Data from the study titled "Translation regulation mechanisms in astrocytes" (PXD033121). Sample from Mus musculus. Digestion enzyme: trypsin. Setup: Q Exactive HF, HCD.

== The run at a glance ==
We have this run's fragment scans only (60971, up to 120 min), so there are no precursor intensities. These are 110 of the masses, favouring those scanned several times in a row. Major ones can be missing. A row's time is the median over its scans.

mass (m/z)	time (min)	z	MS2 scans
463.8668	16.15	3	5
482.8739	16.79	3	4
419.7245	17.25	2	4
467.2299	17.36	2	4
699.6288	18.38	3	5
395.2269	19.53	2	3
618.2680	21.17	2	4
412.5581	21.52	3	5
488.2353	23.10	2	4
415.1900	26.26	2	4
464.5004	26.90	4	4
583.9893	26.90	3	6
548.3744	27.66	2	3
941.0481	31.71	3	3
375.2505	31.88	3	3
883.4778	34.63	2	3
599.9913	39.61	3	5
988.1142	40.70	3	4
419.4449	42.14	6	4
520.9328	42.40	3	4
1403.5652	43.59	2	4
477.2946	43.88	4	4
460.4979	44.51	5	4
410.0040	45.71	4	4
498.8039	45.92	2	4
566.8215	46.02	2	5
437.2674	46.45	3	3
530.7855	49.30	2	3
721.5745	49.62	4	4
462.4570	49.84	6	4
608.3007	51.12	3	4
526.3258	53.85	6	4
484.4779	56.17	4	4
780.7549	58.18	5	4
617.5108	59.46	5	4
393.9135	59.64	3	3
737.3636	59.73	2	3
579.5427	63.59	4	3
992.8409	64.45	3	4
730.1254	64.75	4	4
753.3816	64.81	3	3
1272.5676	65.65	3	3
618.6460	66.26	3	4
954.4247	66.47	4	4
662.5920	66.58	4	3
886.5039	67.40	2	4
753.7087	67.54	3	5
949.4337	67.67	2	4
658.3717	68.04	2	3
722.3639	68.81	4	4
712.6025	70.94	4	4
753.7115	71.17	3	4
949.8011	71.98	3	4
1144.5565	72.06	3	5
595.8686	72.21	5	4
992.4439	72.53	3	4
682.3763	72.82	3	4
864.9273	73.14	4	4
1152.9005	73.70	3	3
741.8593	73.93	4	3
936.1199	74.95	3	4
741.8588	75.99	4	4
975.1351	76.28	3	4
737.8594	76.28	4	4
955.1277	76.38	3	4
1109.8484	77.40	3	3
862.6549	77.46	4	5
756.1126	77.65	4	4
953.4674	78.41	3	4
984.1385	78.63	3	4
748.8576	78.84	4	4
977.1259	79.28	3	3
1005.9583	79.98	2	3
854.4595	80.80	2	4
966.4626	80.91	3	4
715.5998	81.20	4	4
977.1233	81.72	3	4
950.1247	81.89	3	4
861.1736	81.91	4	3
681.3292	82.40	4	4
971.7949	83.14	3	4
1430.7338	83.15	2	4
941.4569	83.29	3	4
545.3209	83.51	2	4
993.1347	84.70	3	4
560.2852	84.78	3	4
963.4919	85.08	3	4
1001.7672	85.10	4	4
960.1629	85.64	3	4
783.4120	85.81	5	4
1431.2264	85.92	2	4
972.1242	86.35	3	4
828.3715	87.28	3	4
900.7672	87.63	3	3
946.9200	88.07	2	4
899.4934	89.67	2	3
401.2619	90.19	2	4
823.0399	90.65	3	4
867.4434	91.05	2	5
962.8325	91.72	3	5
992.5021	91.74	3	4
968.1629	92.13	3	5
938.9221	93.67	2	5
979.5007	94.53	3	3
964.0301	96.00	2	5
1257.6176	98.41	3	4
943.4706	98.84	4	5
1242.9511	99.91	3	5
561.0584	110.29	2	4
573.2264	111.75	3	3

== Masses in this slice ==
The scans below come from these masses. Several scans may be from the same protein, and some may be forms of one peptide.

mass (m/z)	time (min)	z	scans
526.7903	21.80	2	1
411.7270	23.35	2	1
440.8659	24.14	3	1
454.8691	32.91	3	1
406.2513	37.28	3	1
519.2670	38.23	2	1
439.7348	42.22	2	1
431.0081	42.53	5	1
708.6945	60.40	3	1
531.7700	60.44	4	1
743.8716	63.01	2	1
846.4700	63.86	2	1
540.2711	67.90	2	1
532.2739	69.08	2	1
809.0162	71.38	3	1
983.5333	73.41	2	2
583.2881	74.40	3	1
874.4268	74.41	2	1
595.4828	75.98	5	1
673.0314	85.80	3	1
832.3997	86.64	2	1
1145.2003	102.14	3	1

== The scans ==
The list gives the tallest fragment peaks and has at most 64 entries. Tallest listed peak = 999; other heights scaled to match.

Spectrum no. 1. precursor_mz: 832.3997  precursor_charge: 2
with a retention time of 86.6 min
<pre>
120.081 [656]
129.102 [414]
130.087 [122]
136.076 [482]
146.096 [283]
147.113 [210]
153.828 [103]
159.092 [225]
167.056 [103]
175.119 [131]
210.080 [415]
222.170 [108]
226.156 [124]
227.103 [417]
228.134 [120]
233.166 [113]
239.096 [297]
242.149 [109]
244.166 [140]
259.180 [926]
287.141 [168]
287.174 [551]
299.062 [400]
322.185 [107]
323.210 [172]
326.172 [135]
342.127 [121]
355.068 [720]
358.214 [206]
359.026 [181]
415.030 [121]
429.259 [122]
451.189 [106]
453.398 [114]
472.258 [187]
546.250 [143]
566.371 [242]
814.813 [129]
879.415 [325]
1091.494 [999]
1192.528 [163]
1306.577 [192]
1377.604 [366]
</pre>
Peak identities:
175.119,y_1
879.415,y_8
1091.494,y_10
546.250,y_10²⁺
1192.528,y_11
1306.577,y_12
1377.604,y_13
287.174,b_2
358.214,b_3
472.258,b_4
259.180,a_2
120.081,imm F
Match: [Delta:H(2)C(2)]-IFANTPDSGC[Carbamidomethyl]VLGMR [35%]
Protein: ATP-dependent 6-phosphofructokinase, muscle type (Pfkm, P47857), if the peptide is right

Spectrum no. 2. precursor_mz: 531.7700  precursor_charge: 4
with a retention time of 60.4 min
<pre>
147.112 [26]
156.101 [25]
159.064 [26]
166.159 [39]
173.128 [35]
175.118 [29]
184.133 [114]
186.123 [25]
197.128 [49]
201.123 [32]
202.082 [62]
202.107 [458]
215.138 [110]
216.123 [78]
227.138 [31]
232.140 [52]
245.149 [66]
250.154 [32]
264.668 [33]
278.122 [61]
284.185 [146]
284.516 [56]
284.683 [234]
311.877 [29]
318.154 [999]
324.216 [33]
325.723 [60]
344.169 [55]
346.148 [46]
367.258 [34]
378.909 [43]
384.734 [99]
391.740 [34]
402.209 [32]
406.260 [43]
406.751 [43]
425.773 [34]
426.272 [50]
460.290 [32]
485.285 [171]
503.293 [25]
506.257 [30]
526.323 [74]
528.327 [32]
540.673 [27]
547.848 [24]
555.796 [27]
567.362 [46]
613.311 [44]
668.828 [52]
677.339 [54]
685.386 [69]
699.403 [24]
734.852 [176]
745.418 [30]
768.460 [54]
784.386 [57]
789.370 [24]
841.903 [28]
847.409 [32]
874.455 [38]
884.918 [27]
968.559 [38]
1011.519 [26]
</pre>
Peak identities:
175.118,y_1
503.293,y_4
745.418,y_6
874.455,y_7
1011.519,y_8
555.796,y_9²⁺
613.311,y_10²⁺
677.339,y_11²⁺
734.852,y_12²⁺
784.386,y_13²⁺
884.918,y_15²⁺
485.285,y_4-H2O
668.828,y_11-NH3²⁺
215.138,a_2
Match: ELLSNVDQDVHELEKEAR [99%]
Protein: Rho guanine nucleotide exchange factor 2 (Arhgef2, Q60875)

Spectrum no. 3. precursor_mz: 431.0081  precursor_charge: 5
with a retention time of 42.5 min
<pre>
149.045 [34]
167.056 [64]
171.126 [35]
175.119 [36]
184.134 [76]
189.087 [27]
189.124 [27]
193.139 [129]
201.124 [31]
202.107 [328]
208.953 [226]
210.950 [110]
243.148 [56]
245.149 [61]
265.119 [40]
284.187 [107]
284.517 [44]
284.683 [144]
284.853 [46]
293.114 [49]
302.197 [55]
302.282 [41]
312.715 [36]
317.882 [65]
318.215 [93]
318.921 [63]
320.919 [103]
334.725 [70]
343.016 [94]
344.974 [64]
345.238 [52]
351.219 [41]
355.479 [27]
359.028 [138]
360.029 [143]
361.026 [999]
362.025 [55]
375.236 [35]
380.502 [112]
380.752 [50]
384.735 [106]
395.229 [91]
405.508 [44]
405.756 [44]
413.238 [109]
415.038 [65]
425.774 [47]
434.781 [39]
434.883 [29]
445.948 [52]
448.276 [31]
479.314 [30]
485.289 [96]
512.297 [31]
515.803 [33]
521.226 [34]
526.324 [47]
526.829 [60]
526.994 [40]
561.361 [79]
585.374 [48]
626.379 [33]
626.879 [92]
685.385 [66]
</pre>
Peak identities:
175.119,y_1
375.236,y_3
512.297,y_4
293.114,b_2
521.226,b_4
265.119,a_2
Match: YEIDLDTSDHAHLEHISR [90%]
Protein: ATP-dependent 6-phosphofructokinase, muscle type (Pfkm, P47857)

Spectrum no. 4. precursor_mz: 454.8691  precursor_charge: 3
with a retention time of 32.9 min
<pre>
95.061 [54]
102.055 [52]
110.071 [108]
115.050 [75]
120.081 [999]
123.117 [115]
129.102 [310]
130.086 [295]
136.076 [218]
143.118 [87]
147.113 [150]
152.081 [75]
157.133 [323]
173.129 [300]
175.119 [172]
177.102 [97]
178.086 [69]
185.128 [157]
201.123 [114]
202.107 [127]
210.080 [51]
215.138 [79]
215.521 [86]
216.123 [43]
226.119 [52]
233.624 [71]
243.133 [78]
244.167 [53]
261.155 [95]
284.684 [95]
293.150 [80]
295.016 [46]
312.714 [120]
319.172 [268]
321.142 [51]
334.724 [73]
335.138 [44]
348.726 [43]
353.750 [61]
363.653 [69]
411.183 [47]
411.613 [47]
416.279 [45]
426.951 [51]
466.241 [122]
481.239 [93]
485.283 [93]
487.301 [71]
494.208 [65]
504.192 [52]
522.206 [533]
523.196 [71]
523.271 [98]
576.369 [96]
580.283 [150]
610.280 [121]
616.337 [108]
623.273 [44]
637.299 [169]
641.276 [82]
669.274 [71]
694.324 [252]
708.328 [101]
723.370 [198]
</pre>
Peak identities:
175.119,y_1
319.172,y_3
466.241,y_4
233.624,y_4²⁺
580.283,y_6
637.299,y_7
694.324,y_8
522.206,b_7
669.274,b_8
335.138,b_8²⁺
363.653,b_9²⁺
504.192,b_7-H2O
152.081,a_1
494.208,a_7
641.276,a_8
110.071,imm H
120.081,imm F
Match: [Acetyl]-HGGGGGGFGGGGFGSR [75%]
Protein: Keratin, type II cytoskeletal 2 epidermal (KRT2, P35908, Homo sapiens) (or a close relative), a common contaminant, if the peptide is right

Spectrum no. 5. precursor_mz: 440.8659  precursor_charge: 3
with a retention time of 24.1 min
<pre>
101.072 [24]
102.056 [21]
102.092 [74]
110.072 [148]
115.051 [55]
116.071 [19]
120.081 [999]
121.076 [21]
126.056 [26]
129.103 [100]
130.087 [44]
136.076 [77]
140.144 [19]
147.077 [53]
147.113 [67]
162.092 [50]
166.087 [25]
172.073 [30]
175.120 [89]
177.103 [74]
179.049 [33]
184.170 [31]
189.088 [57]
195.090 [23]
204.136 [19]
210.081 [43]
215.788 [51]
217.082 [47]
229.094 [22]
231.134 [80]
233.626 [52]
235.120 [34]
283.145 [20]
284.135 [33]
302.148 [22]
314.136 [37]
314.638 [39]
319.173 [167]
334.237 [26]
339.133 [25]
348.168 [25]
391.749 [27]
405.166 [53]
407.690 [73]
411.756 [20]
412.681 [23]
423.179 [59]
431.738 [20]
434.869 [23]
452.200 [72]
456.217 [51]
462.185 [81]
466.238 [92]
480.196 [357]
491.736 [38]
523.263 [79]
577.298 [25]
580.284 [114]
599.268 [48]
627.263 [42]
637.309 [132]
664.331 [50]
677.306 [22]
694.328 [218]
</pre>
Peak identities:
175.120,y_1
319.173,y_3
466.238,y_4
233.626,y_4²⁺
523.263,y_5
580.284,y_6
637.309,y_7
694.328,y_8
195.090,b_2
423.179,b_6
480.196,b_7
627.263,b_8
314.136,b_8²⁺
302.148,y_3-NH3
677.306,y_8-NH3
405.166,b_6-H2O
462.185,b_7-H2O
452.200,a_7
599.268,a_8
434.869,p-H2O³⁺
115.051,internal GG
172.073,internal GGG
229.094,internal GGGG
110.072,imm H
120.081,imm F
Match: HGGGGGGFGGGGFGSR [99%]
Protein: Keratin, type II cytoskeletal 2 epidermal (KRT2, P35908, Homo sapiens) (or a close relative), a common contaminant

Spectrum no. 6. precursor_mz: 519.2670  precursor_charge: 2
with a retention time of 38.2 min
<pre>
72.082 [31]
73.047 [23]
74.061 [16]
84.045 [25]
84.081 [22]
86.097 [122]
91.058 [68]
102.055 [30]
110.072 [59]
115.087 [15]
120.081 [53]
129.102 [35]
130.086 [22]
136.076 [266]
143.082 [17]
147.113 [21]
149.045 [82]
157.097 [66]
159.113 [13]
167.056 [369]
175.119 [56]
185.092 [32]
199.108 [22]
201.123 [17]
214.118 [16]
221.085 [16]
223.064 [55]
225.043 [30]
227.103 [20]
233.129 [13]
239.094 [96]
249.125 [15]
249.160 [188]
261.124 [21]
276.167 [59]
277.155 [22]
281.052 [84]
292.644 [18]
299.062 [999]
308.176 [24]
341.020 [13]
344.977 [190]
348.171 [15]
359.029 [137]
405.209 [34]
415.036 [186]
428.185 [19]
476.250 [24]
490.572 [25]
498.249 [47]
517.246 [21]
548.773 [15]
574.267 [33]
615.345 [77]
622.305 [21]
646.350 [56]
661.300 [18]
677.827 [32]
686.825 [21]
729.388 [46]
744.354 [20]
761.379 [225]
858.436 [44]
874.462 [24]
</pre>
Peak identities:
175.119,y_1
476.250,y_4
646.350,y_6
761.379,y_7
874.462,y_8
277.155,b_2
744.354,y_7-NH3
249.160,a_2
74.061,imm T
84.045,imm E-H2O
86.097,imm L/I
102.055,imm E
136.076,imm Y
Match: YLDGLTAER [99%]
Protein: Keratin, type II cytoskeletal 2 epidermal (KRT2, P35908, Homo sapiens) (or a close relative), a common contaminant
Further peaks fit a co-eluting peptide: SPEFTHENPLETR/3 at m/z 519.58, with b_2 185.092, y_2 276.167, y_3 405.209, y_5 615.345, y_6 729.388, y_7 858.436

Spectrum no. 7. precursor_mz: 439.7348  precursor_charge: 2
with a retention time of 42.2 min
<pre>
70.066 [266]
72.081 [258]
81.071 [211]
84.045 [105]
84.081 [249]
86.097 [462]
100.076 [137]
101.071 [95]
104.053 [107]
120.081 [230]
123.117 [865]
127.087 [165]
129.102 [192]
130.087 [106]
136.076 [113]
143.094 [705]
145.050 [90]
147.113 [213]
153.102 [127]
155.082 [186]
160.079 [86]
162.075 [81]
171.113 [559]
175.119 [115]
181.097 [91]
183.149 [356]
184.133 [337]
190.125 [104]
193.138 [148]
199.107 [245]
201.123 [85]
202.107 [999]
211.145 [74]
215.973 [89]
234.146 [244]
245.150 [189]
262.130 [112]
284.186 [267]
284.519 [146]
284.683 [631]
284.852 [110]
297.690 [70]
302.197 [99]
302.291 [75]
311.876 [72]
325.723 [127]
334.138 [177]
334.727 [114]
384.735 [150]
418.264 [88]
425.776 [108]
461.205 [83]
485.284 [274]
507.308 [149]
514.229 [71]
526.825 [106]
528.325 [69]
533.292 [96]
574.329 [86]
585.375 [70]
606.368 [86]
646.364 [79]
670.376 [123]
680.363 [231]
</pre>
Peak identities:
147.113,y_1
234.146,y_2
418.264,y_4
533.292,y_5
680.363,y_6
199.107,b_2
461.205,b_4
129.102,y_1-H2O
130.087,y_1-NH3
201.123,y_4-NH3²⁺
181.097,b_2-H2O
514.229,b_5-H2O
70.066,a_1
171.113,a_2
334.138,internal FDA
84.081,imm K-NH3
86.097,imm L/I
120.081,imm F
Match: [Delta:H(2)C(2)]-ATFDAISK [80%]
Protein: Small ribosomal subunit protein uS5 (Rps2, P25444), if the peptide is right

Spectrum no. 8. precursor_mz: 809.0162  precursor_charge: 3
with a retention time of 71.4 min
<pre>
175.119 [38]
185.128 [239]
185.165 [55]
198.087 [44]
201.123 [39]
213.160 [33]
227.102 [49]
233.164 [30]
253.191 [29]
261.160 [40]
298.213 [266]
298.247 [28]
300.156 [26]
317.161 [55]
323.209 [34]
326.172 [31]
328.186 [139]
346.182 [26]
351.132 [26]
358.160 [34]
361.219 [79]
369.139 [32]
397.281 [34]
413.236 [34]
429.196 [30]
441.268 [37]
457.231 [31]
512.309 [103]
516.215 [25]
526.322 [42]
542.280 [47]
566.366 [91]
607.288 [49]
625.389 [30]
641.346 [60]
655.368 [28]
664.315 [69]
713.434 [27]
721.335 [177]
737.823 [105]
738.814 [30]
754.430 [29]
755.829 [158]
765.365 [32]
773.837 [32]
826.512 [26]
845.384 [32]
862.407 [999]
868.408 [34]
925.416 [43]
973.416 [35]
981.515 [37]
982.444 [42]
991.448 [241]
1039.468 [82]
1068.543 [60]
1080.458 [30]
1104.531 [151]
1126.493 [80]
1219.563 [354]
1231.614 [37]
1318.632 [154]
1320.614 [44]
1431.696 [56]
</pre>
Peak identities:
175.119,y_1
346.182,y_4
607.288,y_7
664.315,y_8
721.335,y_9
868.408,y_10
925.416,y_11
982.444,y_12
1039.468,y_13
1126.493,y_14
737.823,y_18²⁺
198.087,b_3
516.215,b_7
Match: [Delta:H(2)C(2)]-GGGFGGGSSFGGGSGFSGGGFGGGGFGGGR [40%]
Protein: Keratin, type II cytoskeletal 2 epidermal (KRT2, P35908, Homo sapiens) (or a close relative), a common contaminant, if the peptide is right

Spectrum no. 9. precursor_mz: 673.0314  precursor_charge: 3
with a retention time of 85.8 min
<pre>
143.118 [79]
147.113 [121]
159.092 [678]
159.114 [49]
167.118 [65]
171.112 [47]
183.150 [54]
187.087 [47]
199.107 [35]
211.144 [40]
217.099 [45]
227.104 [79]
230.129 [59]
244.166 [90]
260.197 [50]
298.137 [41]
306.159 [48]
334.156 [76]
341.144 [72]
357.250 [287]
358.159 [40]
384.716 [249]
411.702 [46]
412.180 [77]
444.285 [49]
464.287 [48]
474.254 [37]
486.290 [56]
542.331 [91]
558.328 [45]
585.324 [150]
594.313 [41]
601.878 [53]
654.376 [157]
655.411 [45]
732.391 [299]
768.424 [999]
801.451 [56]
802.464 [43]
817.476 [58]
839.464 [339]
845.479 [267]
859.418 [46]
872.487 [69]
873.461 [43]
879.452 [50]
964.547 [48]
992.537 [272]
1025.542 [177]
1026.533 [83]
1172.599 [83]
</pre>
Peak identities:
147.113,y_1
260.197,y_2
357.250,y_3
542.331,y_5
768.424,y_7
384.716,y_7²⁺
839.464,y_8
1025.542,y_9
1172.599,y_10
187.087,b_3²⁺
585.324,b_5
732.391,b_6
845.479,b_7
992.537,b_8
879.452,b_15²⁺
964.547,a_8
183.150,internal PL-CO
199.107,internal PE-CO
211.144,internal PL
227.104,internal PE
306.159,internal FW-CO
334.156,internal FW
341.144,internal PEN
358.159,internal EDL
412.180,internal APEN
159.092,imm W
Match: KEDLVFIFWAPENAPLK [99%]
Protein: Cofilin-1 (Cfl1, P18760)

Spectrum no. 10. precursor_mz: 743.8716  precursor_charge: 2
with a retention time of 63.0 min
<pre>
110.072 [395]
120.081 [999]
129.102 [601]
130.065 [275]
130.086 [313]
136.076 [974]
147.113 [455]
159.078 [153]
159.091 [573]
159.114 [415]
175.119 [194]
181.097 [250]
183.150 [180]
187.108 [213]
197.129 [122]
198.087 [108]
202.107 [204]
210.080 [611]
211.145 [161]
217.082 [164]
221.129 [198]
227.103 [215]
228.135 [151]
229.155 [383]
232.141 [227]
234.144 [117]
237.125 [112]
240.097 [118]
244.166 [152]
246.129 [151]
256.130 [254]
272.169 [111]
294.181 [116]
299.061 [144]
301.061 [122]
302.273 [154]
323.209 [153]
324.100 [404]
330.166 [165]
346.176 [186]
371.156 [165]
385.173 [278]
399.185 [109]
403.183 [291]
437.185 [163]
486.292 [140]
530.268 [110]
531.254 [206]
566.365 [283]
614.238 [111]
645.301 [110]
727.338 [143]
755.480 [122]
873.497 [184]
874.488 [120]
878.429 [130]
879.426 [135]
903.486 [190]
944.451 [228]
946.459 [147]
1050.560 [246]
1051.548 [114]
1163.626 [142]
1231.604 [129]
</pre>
Peak identities:
147.113,y_1
234.144,y_2
903.486,y_9
1050.560,y_10
1163.626,y_11
324.100,b_2
437.185,b_3
129.102,y_1-H2O
130.086,y_1-NH3
120.081,imm F
136.076,imm Y
Match: YC[Carbamidomethyl]LFGNNVTLASK [90%]
Protein: Guanylate cyclase soluble subunit alpha-2 (Gucy1a2, F8VQK3)

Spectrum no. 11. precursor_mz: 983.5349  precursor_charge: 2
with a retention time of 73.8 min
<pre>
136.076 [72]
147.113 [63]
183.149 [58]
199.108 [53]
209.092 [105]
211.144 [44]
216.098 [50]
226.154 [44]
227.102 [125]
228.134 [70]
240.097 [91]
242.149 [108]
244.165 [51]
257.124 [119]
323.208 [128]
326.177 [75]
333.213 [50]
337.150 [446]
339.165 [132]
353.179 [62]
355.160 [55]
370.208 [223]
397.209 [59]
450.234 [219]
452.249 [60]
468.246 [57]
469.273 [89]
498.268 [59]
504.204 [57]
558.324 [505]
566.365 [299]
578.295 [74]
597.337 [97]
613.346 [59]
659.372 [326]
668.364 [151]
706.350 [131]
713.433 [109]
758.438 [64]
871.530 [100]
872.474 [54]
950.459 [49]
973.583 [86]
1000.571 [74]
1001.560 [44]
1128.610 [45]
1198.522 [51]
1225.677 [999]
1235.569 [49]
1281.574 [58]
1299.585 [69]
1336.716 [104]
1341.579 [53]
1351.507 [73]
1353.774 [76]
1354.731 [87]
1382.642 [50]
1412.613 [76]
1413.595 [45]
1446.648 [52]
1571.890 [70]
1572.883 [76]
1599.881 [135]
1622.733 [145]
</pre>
Peak identities:
147.113,y_1
333.213,y_3
558.324,y_6
659.372,y_7
758.438,y_8
871.530,y_9
1000.571,y_10
228.134,b_2
469.273,b_4
597.337,b_5
339.165,b_3-NH3
452.249,b_4-NH3
216.098,internal GAS
370.208,internal QLQ
397.209,internal GPEL
498.268,internal QLQQ
Match: QVQLQQSGPELVTPGASVK [75%]

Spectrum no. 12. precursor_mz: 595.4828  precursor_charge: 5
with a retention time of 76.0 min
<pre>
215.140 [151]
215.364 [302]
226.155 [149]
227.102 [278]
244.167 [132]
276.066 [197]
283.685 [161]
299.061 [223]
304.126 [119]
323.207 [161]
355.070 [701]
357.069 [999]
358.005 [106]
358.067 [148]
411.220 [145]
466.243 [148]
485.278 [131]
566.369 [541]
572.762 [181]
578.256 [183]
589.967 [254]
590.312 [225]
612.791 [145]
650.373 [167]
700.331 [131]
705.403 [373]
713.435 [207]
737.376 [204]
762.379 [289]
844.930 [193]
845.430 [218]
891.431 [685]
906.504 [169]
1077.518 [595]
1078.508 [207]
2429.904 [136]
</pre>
Peak identities: -
Match: unassigned

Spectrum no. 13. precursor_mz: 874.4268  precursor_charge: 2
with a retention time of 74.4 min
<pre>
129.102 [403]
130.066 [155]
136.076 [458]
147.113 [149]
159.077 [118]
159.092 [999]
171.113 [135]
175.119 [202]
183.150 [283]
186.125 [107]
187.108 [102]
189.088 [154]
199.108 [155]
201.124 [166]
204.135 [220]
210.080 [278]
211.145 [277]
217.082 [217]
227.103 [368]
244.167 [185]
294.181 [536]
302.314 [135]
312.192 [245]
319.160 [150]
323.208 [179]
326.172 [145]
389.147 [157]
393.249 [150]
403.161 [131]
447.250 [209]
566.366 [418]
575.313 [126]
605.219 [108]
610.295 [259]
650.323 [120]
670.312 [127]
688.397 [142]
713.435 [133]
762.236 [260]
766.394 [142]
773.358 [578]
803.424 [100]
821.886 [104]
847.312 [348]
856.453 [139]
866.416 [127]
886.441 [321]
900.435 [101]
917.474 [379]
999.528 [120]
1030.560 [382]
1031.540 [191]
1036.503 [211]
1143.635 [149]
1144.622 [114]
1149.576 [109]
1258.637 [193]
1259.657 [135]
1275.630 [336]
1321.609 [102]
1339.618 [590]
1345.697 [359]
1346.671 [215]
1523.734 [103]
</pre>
Peak identities:
147.113,y_1
204.135,y_2
319.160,y_3
447.250,y_4
575.313,y_5
688.397,y_6
803.424,y_7
917.474,y_8
1030.560,y_9
1143.635,y_10
1345.697,y_12
766.394,y_13²⁺
217.082,b_2
403.161,b_3
605.219,b_5
129.102,y_1-H2O
186.125,y_2-H2O
187.108,y_2-NH3
900.435,y_8-NH3
189.088,a_2
389.147,internal WSD
159.092,imm W
Match: SEWSDLLNDLQKDGK [99%]
Protein: ATP-dependent 6-phosphofructokinase, muscle type (Pfkm, P47857)

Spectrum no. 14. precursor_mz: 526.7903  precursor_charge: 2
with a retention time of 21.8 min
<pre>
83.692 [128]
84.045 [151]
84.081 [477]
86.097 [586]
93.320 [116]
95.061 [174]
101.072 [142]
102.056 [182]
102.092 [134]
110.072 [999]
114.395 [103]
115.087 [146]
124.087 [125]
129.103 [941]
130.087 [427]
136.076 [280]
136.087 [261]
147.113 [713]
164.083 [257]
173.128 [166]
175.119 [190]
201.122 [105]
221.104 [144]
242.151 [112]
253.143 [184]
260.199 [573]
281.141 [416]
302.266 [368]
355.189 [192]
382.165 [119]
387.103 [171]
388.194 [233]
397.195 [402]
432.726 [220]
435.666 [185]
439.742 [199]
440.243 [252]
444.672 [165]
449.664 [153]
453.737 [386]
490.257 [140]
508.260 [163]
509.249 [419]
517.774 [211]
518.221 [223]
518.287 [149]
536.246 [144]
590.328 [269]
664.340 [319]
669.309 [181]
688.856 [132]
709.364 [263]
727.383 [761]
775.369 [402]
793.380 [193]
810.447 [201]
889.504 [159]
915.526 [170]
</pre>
Peak identities:
147.113,y_1
260.199,y_2
889.504,y_8
164.083,b_1
221.104,b_2
536.246,b_5
664.340,b_6
793.380,b_7
397.195,b_7²⁺
453.737,b_8²⁺
129.103,y_1-H2O
130.087,y_1-NH3
775.369,b_7-H2O
388.194,b_7-H2O²⁺
136.087,a_1
173.128,internal SL-CO
201.122,internal SL
84.045,imm E-H2O
84.081,imm K-NH3
86.097,imm L/I
102.056,imm E
110.072,imm H
Match: [Delta:H(2)C(2)]-HGDSLKEIK [75%]
Protein: Keratin, type II cytoskeletal 2 epidermal (KRT2, P35908, Homo sapiens) (or a close relative), a common contaminant, if the peptide is right

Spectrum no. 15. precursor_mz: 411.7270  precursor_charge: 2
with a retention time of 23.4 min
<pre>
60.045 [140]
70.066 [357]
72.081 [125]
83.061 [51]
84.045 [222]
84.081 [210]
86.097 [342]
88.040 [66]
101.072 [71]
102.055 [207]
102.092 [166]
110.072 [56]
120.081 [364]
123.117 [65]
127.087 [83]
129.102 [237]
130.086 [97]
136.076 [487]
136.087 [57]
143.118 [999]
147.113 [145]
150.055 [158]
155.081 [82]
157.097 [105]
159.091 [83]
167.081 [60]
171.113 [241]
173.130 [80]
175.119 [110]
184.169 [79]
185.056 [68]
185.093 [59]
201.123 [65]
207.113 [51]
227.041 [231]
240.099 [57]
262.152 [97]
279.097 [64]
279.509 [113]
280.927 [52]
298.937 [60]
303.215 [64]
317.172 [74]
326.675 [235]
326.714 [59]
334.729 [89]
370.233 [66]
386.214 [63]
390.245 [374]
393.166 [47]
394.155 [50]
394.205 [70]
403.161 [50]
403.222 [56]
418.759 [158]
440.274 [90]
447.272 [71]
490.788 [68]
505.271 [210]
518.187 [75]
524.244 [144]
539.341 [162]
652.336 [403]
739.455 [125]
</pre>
Peak identities:
147.113,y_1
303.215,y_2
390.245,y_3
505.271,y_4
652.336,y_5
326.675,y_5²⁺
171.113,b_2
129.102,y_1-H2O
130.086,y_1-NH3
143.118,a_2
60.045,imm S
84.081,imm K-NH3
86.097,imm L/I
88.040,imm D
120.081,imm F
Match: GIFDSRK [80%]
Protein: ATP-dependent 6-phosphofructokinase, muscle type (Pfkm, P47857), if the peptide is right

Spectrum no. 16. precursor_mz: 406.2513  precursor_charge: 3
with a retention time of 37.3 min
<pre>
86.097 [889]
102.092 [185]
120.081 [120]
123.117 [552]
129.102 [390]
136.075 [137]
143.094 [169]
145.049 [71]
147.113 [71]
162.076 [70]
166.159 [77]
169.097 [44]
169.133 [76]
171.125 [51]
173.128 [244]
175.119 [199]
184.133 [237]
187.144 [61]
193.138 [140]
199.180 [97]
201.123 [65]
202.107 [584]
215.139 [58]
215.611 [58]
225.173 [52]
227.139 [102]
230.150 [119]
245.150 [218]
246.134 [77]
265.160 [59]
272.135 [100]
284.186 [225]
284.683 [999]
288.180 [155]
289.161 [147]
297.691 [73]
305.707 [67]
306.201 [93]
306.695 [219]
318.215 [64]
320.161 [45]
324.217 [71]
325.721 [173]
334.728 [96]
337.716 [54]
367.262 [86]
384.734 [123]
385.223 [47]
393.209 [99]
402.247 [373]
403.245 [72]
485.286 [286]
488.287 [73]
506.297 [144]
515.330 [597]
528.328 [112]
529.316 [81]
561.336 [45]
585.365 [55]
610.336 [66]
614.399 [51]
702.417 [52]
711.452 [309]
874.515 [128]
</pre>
Peak identities:
175.119,y_1
289.161,y_2
402.247,y_3
515.330,y_4
614.399,y_5
711.452,y_6
874.515,y_7
215.139,b_2
506.297,b_4
702.417,b_6
272.135,y_2-NH3
385.223,y_3-NH3
488.287,b_4-H2O
187.144,a_2
86.097,imm L/I
136.075,imm Y
Match: ITKYPVLINR [99%]
Protein: Rho guanine nucleotide exchange factor 2 (Arhgef2, Q60875)

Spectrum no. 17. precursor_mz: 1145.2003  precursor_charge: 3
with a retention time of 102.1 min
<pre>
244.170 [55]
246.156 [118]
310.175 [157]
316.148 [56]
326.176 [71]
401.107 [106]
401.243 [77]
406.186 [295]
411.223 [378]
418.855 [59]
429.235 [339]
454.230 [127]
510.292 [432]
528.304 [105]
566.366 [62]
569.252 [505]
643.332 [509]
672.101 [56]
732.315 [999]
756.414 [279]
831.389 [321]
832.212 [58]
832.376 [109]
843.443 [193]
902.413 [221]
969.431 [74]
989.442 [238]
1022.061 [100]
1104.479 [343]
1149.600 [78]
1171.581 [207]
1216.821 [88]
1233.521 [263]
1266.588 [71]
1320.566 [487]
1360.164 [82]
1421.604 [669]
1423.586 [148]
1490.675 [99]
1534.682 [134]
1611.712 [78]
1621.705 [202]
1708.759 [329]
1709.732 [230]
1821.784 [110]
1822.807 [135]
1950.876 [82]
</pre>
Peak identities:
246.156,y_2
406.186,y_3
569.252,y_4
732.315,y_5
831.389,y_6
902.413,y_7
989.442,y_8
1104.479,y_9
1233.521,y_10
1320.566,y_11
1421.604,y_12
1534.682,y_13
1621.705,y_14
1266.588,b_24²⁺
316.148,internal TVD
429.235,internal LTVD
Match: ATLTVDKSSSTAYMELNSLTSEDSAVYYC[Carbamidomethyl]AR [80%]
Protein: Immunoglobulin heavy variable V1-19 (Ighv1-19, A0A0A6YWX0), if the peptide is right

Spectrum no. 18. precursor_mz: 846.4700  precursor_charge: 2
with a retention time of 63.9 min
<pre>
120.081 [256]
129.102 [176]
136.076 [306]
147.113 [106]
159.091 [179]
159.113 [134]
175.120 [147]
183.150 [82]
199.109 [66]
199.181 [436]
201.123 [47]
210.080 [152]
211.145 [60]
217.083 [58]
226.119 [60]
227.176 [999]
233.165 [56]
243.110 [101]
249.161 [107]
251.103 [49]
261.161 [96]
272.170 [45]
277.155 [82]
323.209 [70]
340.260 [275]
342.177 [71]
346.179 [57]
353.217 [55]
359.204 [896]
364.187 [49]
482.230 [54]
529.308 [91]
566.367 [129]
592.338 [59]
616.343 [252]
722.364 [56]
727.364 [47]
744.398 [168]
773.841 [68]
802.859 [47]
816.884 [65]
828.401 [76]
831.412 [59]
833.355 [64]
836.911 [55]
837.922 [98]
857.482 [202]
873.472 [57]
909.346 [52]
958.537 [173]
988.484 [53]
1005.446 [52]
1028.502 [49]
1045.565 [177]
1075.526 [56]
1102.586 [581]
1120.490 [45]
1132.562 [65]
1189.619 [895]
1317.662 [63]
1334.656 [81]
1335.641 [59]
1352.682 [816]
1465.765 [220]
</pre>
Peak identities:
175.120,y_1
359.204,y_3
529.308,y_5
616.343,y_6
744.398,y_7
857.482,y_8
958.537,y_9
1045.565,y_10
1102.586,y_11
1189.619,y_12
1352.682,y_13
1465.765,y_14
227.176,b_2
340.260,b_3
342.177,y_3-NH3
199.181,a_2
183.150,internal IP-CO
211.145,internal IP
249.161,internal IY-CO
251.103,internal YS
277.155,internal IY
346.179,internal IYS-H2O
364.187,internal IYS
136.076,imm Y
Match: LLIYSGSTLQSGIPSR [99%]
Protein: Immunoglobulin kappa variable 16-104 (Igkv16-104, A0A0B4J1I1)

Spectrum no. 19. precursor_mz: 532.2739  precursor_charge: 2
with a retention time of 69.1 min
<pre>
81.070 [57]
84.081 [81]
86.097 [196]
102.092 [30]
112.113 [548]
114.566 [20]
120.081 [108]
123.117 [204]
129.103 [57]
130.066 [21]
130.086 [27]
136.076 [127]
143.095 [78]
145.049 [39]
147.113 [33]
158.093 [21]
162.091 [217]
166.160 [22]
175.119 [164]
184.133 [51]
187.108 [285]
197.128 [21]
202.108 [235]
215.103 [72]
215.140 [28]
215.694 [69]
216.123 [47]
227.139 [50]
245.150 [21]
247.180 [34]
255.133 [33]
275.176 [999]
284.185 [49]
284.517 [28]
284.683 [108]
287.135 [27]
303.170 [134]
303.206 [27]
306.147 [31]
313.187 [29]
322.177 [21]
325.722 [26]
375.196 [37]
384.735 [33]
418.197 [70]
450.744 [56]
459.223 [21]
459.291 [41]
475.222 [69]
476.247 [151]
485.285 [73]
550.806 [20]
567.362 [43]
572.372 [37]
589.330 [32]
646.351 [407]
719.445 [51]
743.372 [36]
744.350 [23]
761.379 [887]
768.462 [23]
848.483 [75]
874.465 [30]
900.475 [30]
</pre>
Against scan 6, the neutral mass is about 26.01 Da heavier. The peaks in common include that scan's y_1, y_4, y_6, y_7 and y_8. Shifted by that mass: scan 6's b_2 to 303.170.
Peak identities:
175.119,y_1
375.196,y_3
476.247,y_4
589.330,y_5
646.351,y_6
761.379,y_7
874.465,y_8
303.170,b_2
418.197,b_3
475.222,b_4
158.093,y_1-NH3
287.135,y_2-NH3
459.223,y_4-NH3
743.372,y_7-H2O
744.350,y_7-NH3
162.091,a_1
275.176,a_2
197.128,internal LT-H2O
215.140,internal LT
86.097,imm L/I
136.076,imm Y
Match: [Delta:H(2)C(2)]-YLDGLTAER [75%]
Protein: Keratin, type II cytoskeletal 2 epidermal (KRT2, P35908, Homo sapiens) (or a close relative), a common contaminant, if the peptide is right

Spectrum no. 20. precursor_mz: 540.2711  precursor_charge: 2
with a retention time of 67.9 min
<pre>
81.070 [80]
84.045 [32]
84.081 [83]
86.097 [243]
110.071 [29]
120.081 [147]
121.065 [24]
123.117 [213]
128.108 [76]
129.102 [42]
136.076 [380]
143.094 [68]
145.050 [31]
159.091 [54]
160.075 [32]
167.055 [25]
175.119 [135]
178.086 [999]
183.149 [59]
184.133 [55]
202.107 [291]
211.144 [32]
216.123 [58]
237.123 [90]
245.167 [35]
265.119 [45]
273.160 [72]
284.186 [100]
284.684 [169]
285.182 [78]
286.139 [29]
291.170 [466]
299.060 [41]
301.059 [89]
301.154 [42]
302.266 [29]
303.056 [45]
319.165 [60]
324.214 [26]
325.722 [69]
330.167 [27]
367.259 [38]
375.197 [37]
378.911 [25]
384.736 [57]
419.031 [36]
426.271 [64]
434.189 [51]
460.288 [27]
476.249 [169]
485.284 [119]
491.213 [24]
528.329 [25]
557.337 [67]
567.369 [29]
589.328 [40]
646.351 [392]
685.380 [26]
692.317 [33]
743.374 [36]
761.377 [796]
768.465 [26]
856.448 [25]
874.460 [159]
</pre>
Compared with scan 6, this peptide measures about 42.01 Da heavier. Recurring here: that scan's y_1, y_4, y_6, y_7 and y_8. Moved by the same mass: that scan's b_2 to 319.165.
Peak identities:
175.119,y_1
375.197,y_3
476.249,y_4
589.328,y_5
646.351,y_6
761.377,y_7
874.460,y_8
319.165,b_2
434.189,b_3
491.213,b_4
743.374,y_7-H2O
856.448,y_8-H2O
301.154,b_2-H2O
178.086,a_1
291.170,a_2
286.139,internal LDG
84.045,imm E-H2O
86.097,imm L/I
136.076,imm Y
Match: [Acetyl]-YLDGLTAER [85%]
Protein: Keratin, type II cytoskeletal 2 epidermal (KRT2, P35908, Homo sapiens) (or a close relative), a common contaminant

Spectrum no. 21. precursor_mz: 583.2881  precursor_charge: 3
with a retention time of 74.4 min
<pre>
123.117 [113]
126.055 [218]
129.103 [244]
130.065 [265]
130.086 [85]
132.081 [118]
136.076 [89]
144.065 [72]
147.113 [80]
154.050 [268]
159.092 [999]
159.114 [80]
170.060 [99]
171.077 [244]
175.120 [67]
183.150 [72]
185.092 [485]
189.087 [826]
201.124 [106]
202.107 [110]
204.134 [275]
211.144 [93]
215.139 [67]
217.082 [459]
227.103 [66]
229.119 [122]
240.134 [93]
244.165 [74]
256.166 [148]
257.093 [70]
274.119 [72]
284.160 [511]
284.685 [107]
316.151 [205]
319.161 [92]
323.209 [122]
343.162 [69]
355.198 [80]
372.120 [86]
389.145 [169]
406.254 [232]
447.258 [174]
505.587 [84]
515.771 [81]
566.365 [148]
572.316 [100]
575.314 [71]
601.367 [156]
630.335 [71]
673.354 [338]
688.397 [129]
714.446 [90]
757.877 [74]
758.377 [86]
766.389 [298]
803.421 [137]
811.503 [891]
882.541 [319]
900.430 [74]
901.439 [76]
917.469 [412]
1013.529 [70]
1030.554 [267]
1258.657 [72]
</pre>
Same neutral mass as scan 13, in a different charge state and at about the same time. Recurring here: that scan's y_3, y_4, y_5, y_6, y_7, y_8, y_9 and y_13²⁺.
Peak identities:
147.113,y_1
204.134,y_2
319.161,y_3
447.258,y_4
575.314,y_5
688.397,y_6
803.421,y_7
917.469,y_8
1030.554,y_9
515.771,y_9²⁺
572.316,y_10²⁺
1258.657,y_11
673.354,y_12²⁺
766.389,y_13²⁺
217.082,b_2
129.103,y_1-H2O
130.086,y_1-NH3
900.430,y_8-NH3
1013.529,y_9-NH3
757.877,y_13-NH3²⁺
189.087,a_2
201.124,internal DL-CO
229.119,internal DL
274.119,internal WS
316.151,internal SDL
343.162,internal LND
389.145,internal WSD
159.092,imm W
758.377,y_13-NH3²⁺+i
901.439,y_8-NH3+i
Match: SEWSDLLNDLQKDGK [99%]
Protein: ATP-dependent 6-phosphofructokinase, muscle type (Pfkm, P47857)

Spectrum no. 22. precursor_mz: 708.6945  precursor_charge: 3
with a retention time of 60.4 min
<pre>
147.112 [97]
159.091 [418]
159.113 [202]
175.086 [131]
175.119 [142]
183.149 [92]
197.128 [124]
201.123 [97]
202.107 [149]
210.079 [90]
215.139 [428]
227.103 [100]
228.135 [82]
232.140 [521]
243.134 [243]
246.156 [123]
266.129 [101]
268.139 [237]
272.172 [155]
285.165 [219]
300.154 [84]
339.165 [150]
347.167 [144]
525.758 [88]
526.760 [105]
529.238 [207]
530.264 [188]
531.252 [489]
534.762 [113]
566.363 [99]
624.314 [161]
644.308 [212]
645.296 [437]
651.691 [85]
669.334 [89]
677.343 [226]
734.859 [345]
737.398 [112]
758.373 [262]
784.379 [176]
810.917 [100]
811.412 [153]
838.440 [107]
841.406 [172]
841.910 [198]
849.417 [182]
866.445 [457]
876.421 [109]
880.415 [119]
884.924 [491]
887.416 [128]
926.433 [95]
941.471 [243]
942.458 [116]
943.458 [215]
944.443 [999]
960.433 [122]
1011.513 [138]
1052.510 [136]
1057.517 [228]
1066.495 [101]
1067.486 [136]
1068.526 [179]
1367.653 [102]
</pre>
The same neutral mass as scan 2, in a different charge state and at about the same time. Recurring here: that scan's y_1, y_8, y_11²⁺, y_12²⁺, y_13²⁺ and y_15²⁺.
Peak identities:
175.119,y_1
246.156,y_2
1011.513,y_8
677.343,y_11²⁺
734.859,y_12²⁺
784.379,y_13²⁺
841.406,y_14²⁺
884.924,y_15²⁺
941.471,y_16²⁺
243.134,b_2
876.421,y_15-NH3²⁺
866.445,b_15-H2O²⁺
215.139,a_2
841.910,y_14²⁺+i
Match: ELLSNVDQDVHELEKEAR [90%]
Protein: Rho guanine nucleotide exchange factor 2 (Arhgef2, Q60875)

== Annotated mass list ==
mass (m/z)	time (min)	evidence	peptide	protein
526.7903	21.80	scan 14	[Delta:H(2)C(2)]-HGDSLKEIK (uncertain)	KRT2 of Homo sapiens (or a close relative), a contaminant, if the peptide is right
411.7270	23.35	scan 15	GIFDSRK (uncertain)	Pfkm, if the peptide is right
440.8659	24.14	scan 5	HGGGGGGFGGGGFGSR	KRT2 of Homo sapiens (or a close relative), a contaminant
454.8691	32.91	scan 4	[Acetyl]-HGGGGGGFGGGGFGSR (uncertain)	KRT2 of Homo sapiens (or a close relative), a contaminant, if the peptide is right
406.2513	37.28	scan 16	ITKYPVLINR	Arhgef2
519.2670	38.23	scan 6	YLDGLTAER	KRT2 of Homo sapiens (or a close relative), a contaminant
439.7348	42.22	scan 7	[Delta:H(2)C(2)]-ATFDAISK (uncertain)	Rps2, if the peptide is right
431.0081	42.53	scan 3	YEIDLDTSDHAHLEHISR	Pfkm
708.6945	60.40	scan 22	ELLSNVDQDVHELEKEAR	Arhgef2
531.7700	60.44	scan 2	ELLSNVDQDVHELEKEAR	Arhgef2
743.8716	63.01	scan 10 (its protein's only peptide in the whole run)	YC[Carbamidomethyl]LFGNNVTLASK	Gucy1a2 (rests on one peptide)
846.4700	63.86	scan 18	LLIYSGSTLQSGIPSR	Igkv16-104
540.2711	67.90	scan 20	[Acetyl]-YLDGLTAER	KRT2 of Homo sapiens (or a close relative), a contaminant
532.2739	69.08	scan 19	[Delta:H(2)C(2)]-YLDGLTAER (uncertain)	KRT2 of Homo sapiens (or a close relative), a contaminant, if the peptide is right
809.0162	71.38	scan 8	[Delta:H(2)C(2)]-GGGFGGGSSFGGGSGFSGGGFGGGGFGGGR (only a guess)	KRT2 of Homo sapiens (or a close relative), a contaminant, if the peptide is right
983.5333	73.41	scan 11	QVQLQQSGPELVTPGASVK (uncertain)	-
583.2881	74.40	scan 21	SEWSDLLNDLQKDGK	Pfkm
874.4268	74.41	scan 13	SEWSDLLNDLQKDGK	Pfkm
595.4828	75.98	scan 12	unknown	-
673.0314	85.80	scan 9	KEDLVFIFWAPENAPLK	Cfl1
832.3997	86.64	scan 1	[Delta:H(2)C(2)]-IFANTPDSGC[Carbamidomethyl]VLGMR (only a guess)	Pfkm, if the peptide is right
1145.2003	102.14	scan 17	ATLTVDKSSSTAYMELNSLTSEDSAVYYC[Carbamidomethyl]AR (uncertain)	Ighv1-19, if the peptide is right

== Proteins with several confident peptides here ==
- Scans 2, 16 and 22: 2 peptides of Rho guanine nucleotide exchange factor 2 (Arhgef2, Q60875). These scans cover residues 392-401 and 425-442 of its 985 residues.
- Scans 3, 13 and 21: 2 peptides of ATP-dependent 6-phosphofructokinase, muscle type (Pfkm, P47857). These scans cover residues 130-144 and 755-772 of its 780 residues. Scans 1 and 15 may belong here too.
- Scans 5, 6 and 20: 2 peptides of Keratin, type II cytoskeletal 2 epidermal (KRT2, P35908, Homo sapiens), a common contaminant. These scans cover residues 46-61 and 239-247 of its 639 residues. Scans 4, 8, 14 and 19 may belong here too.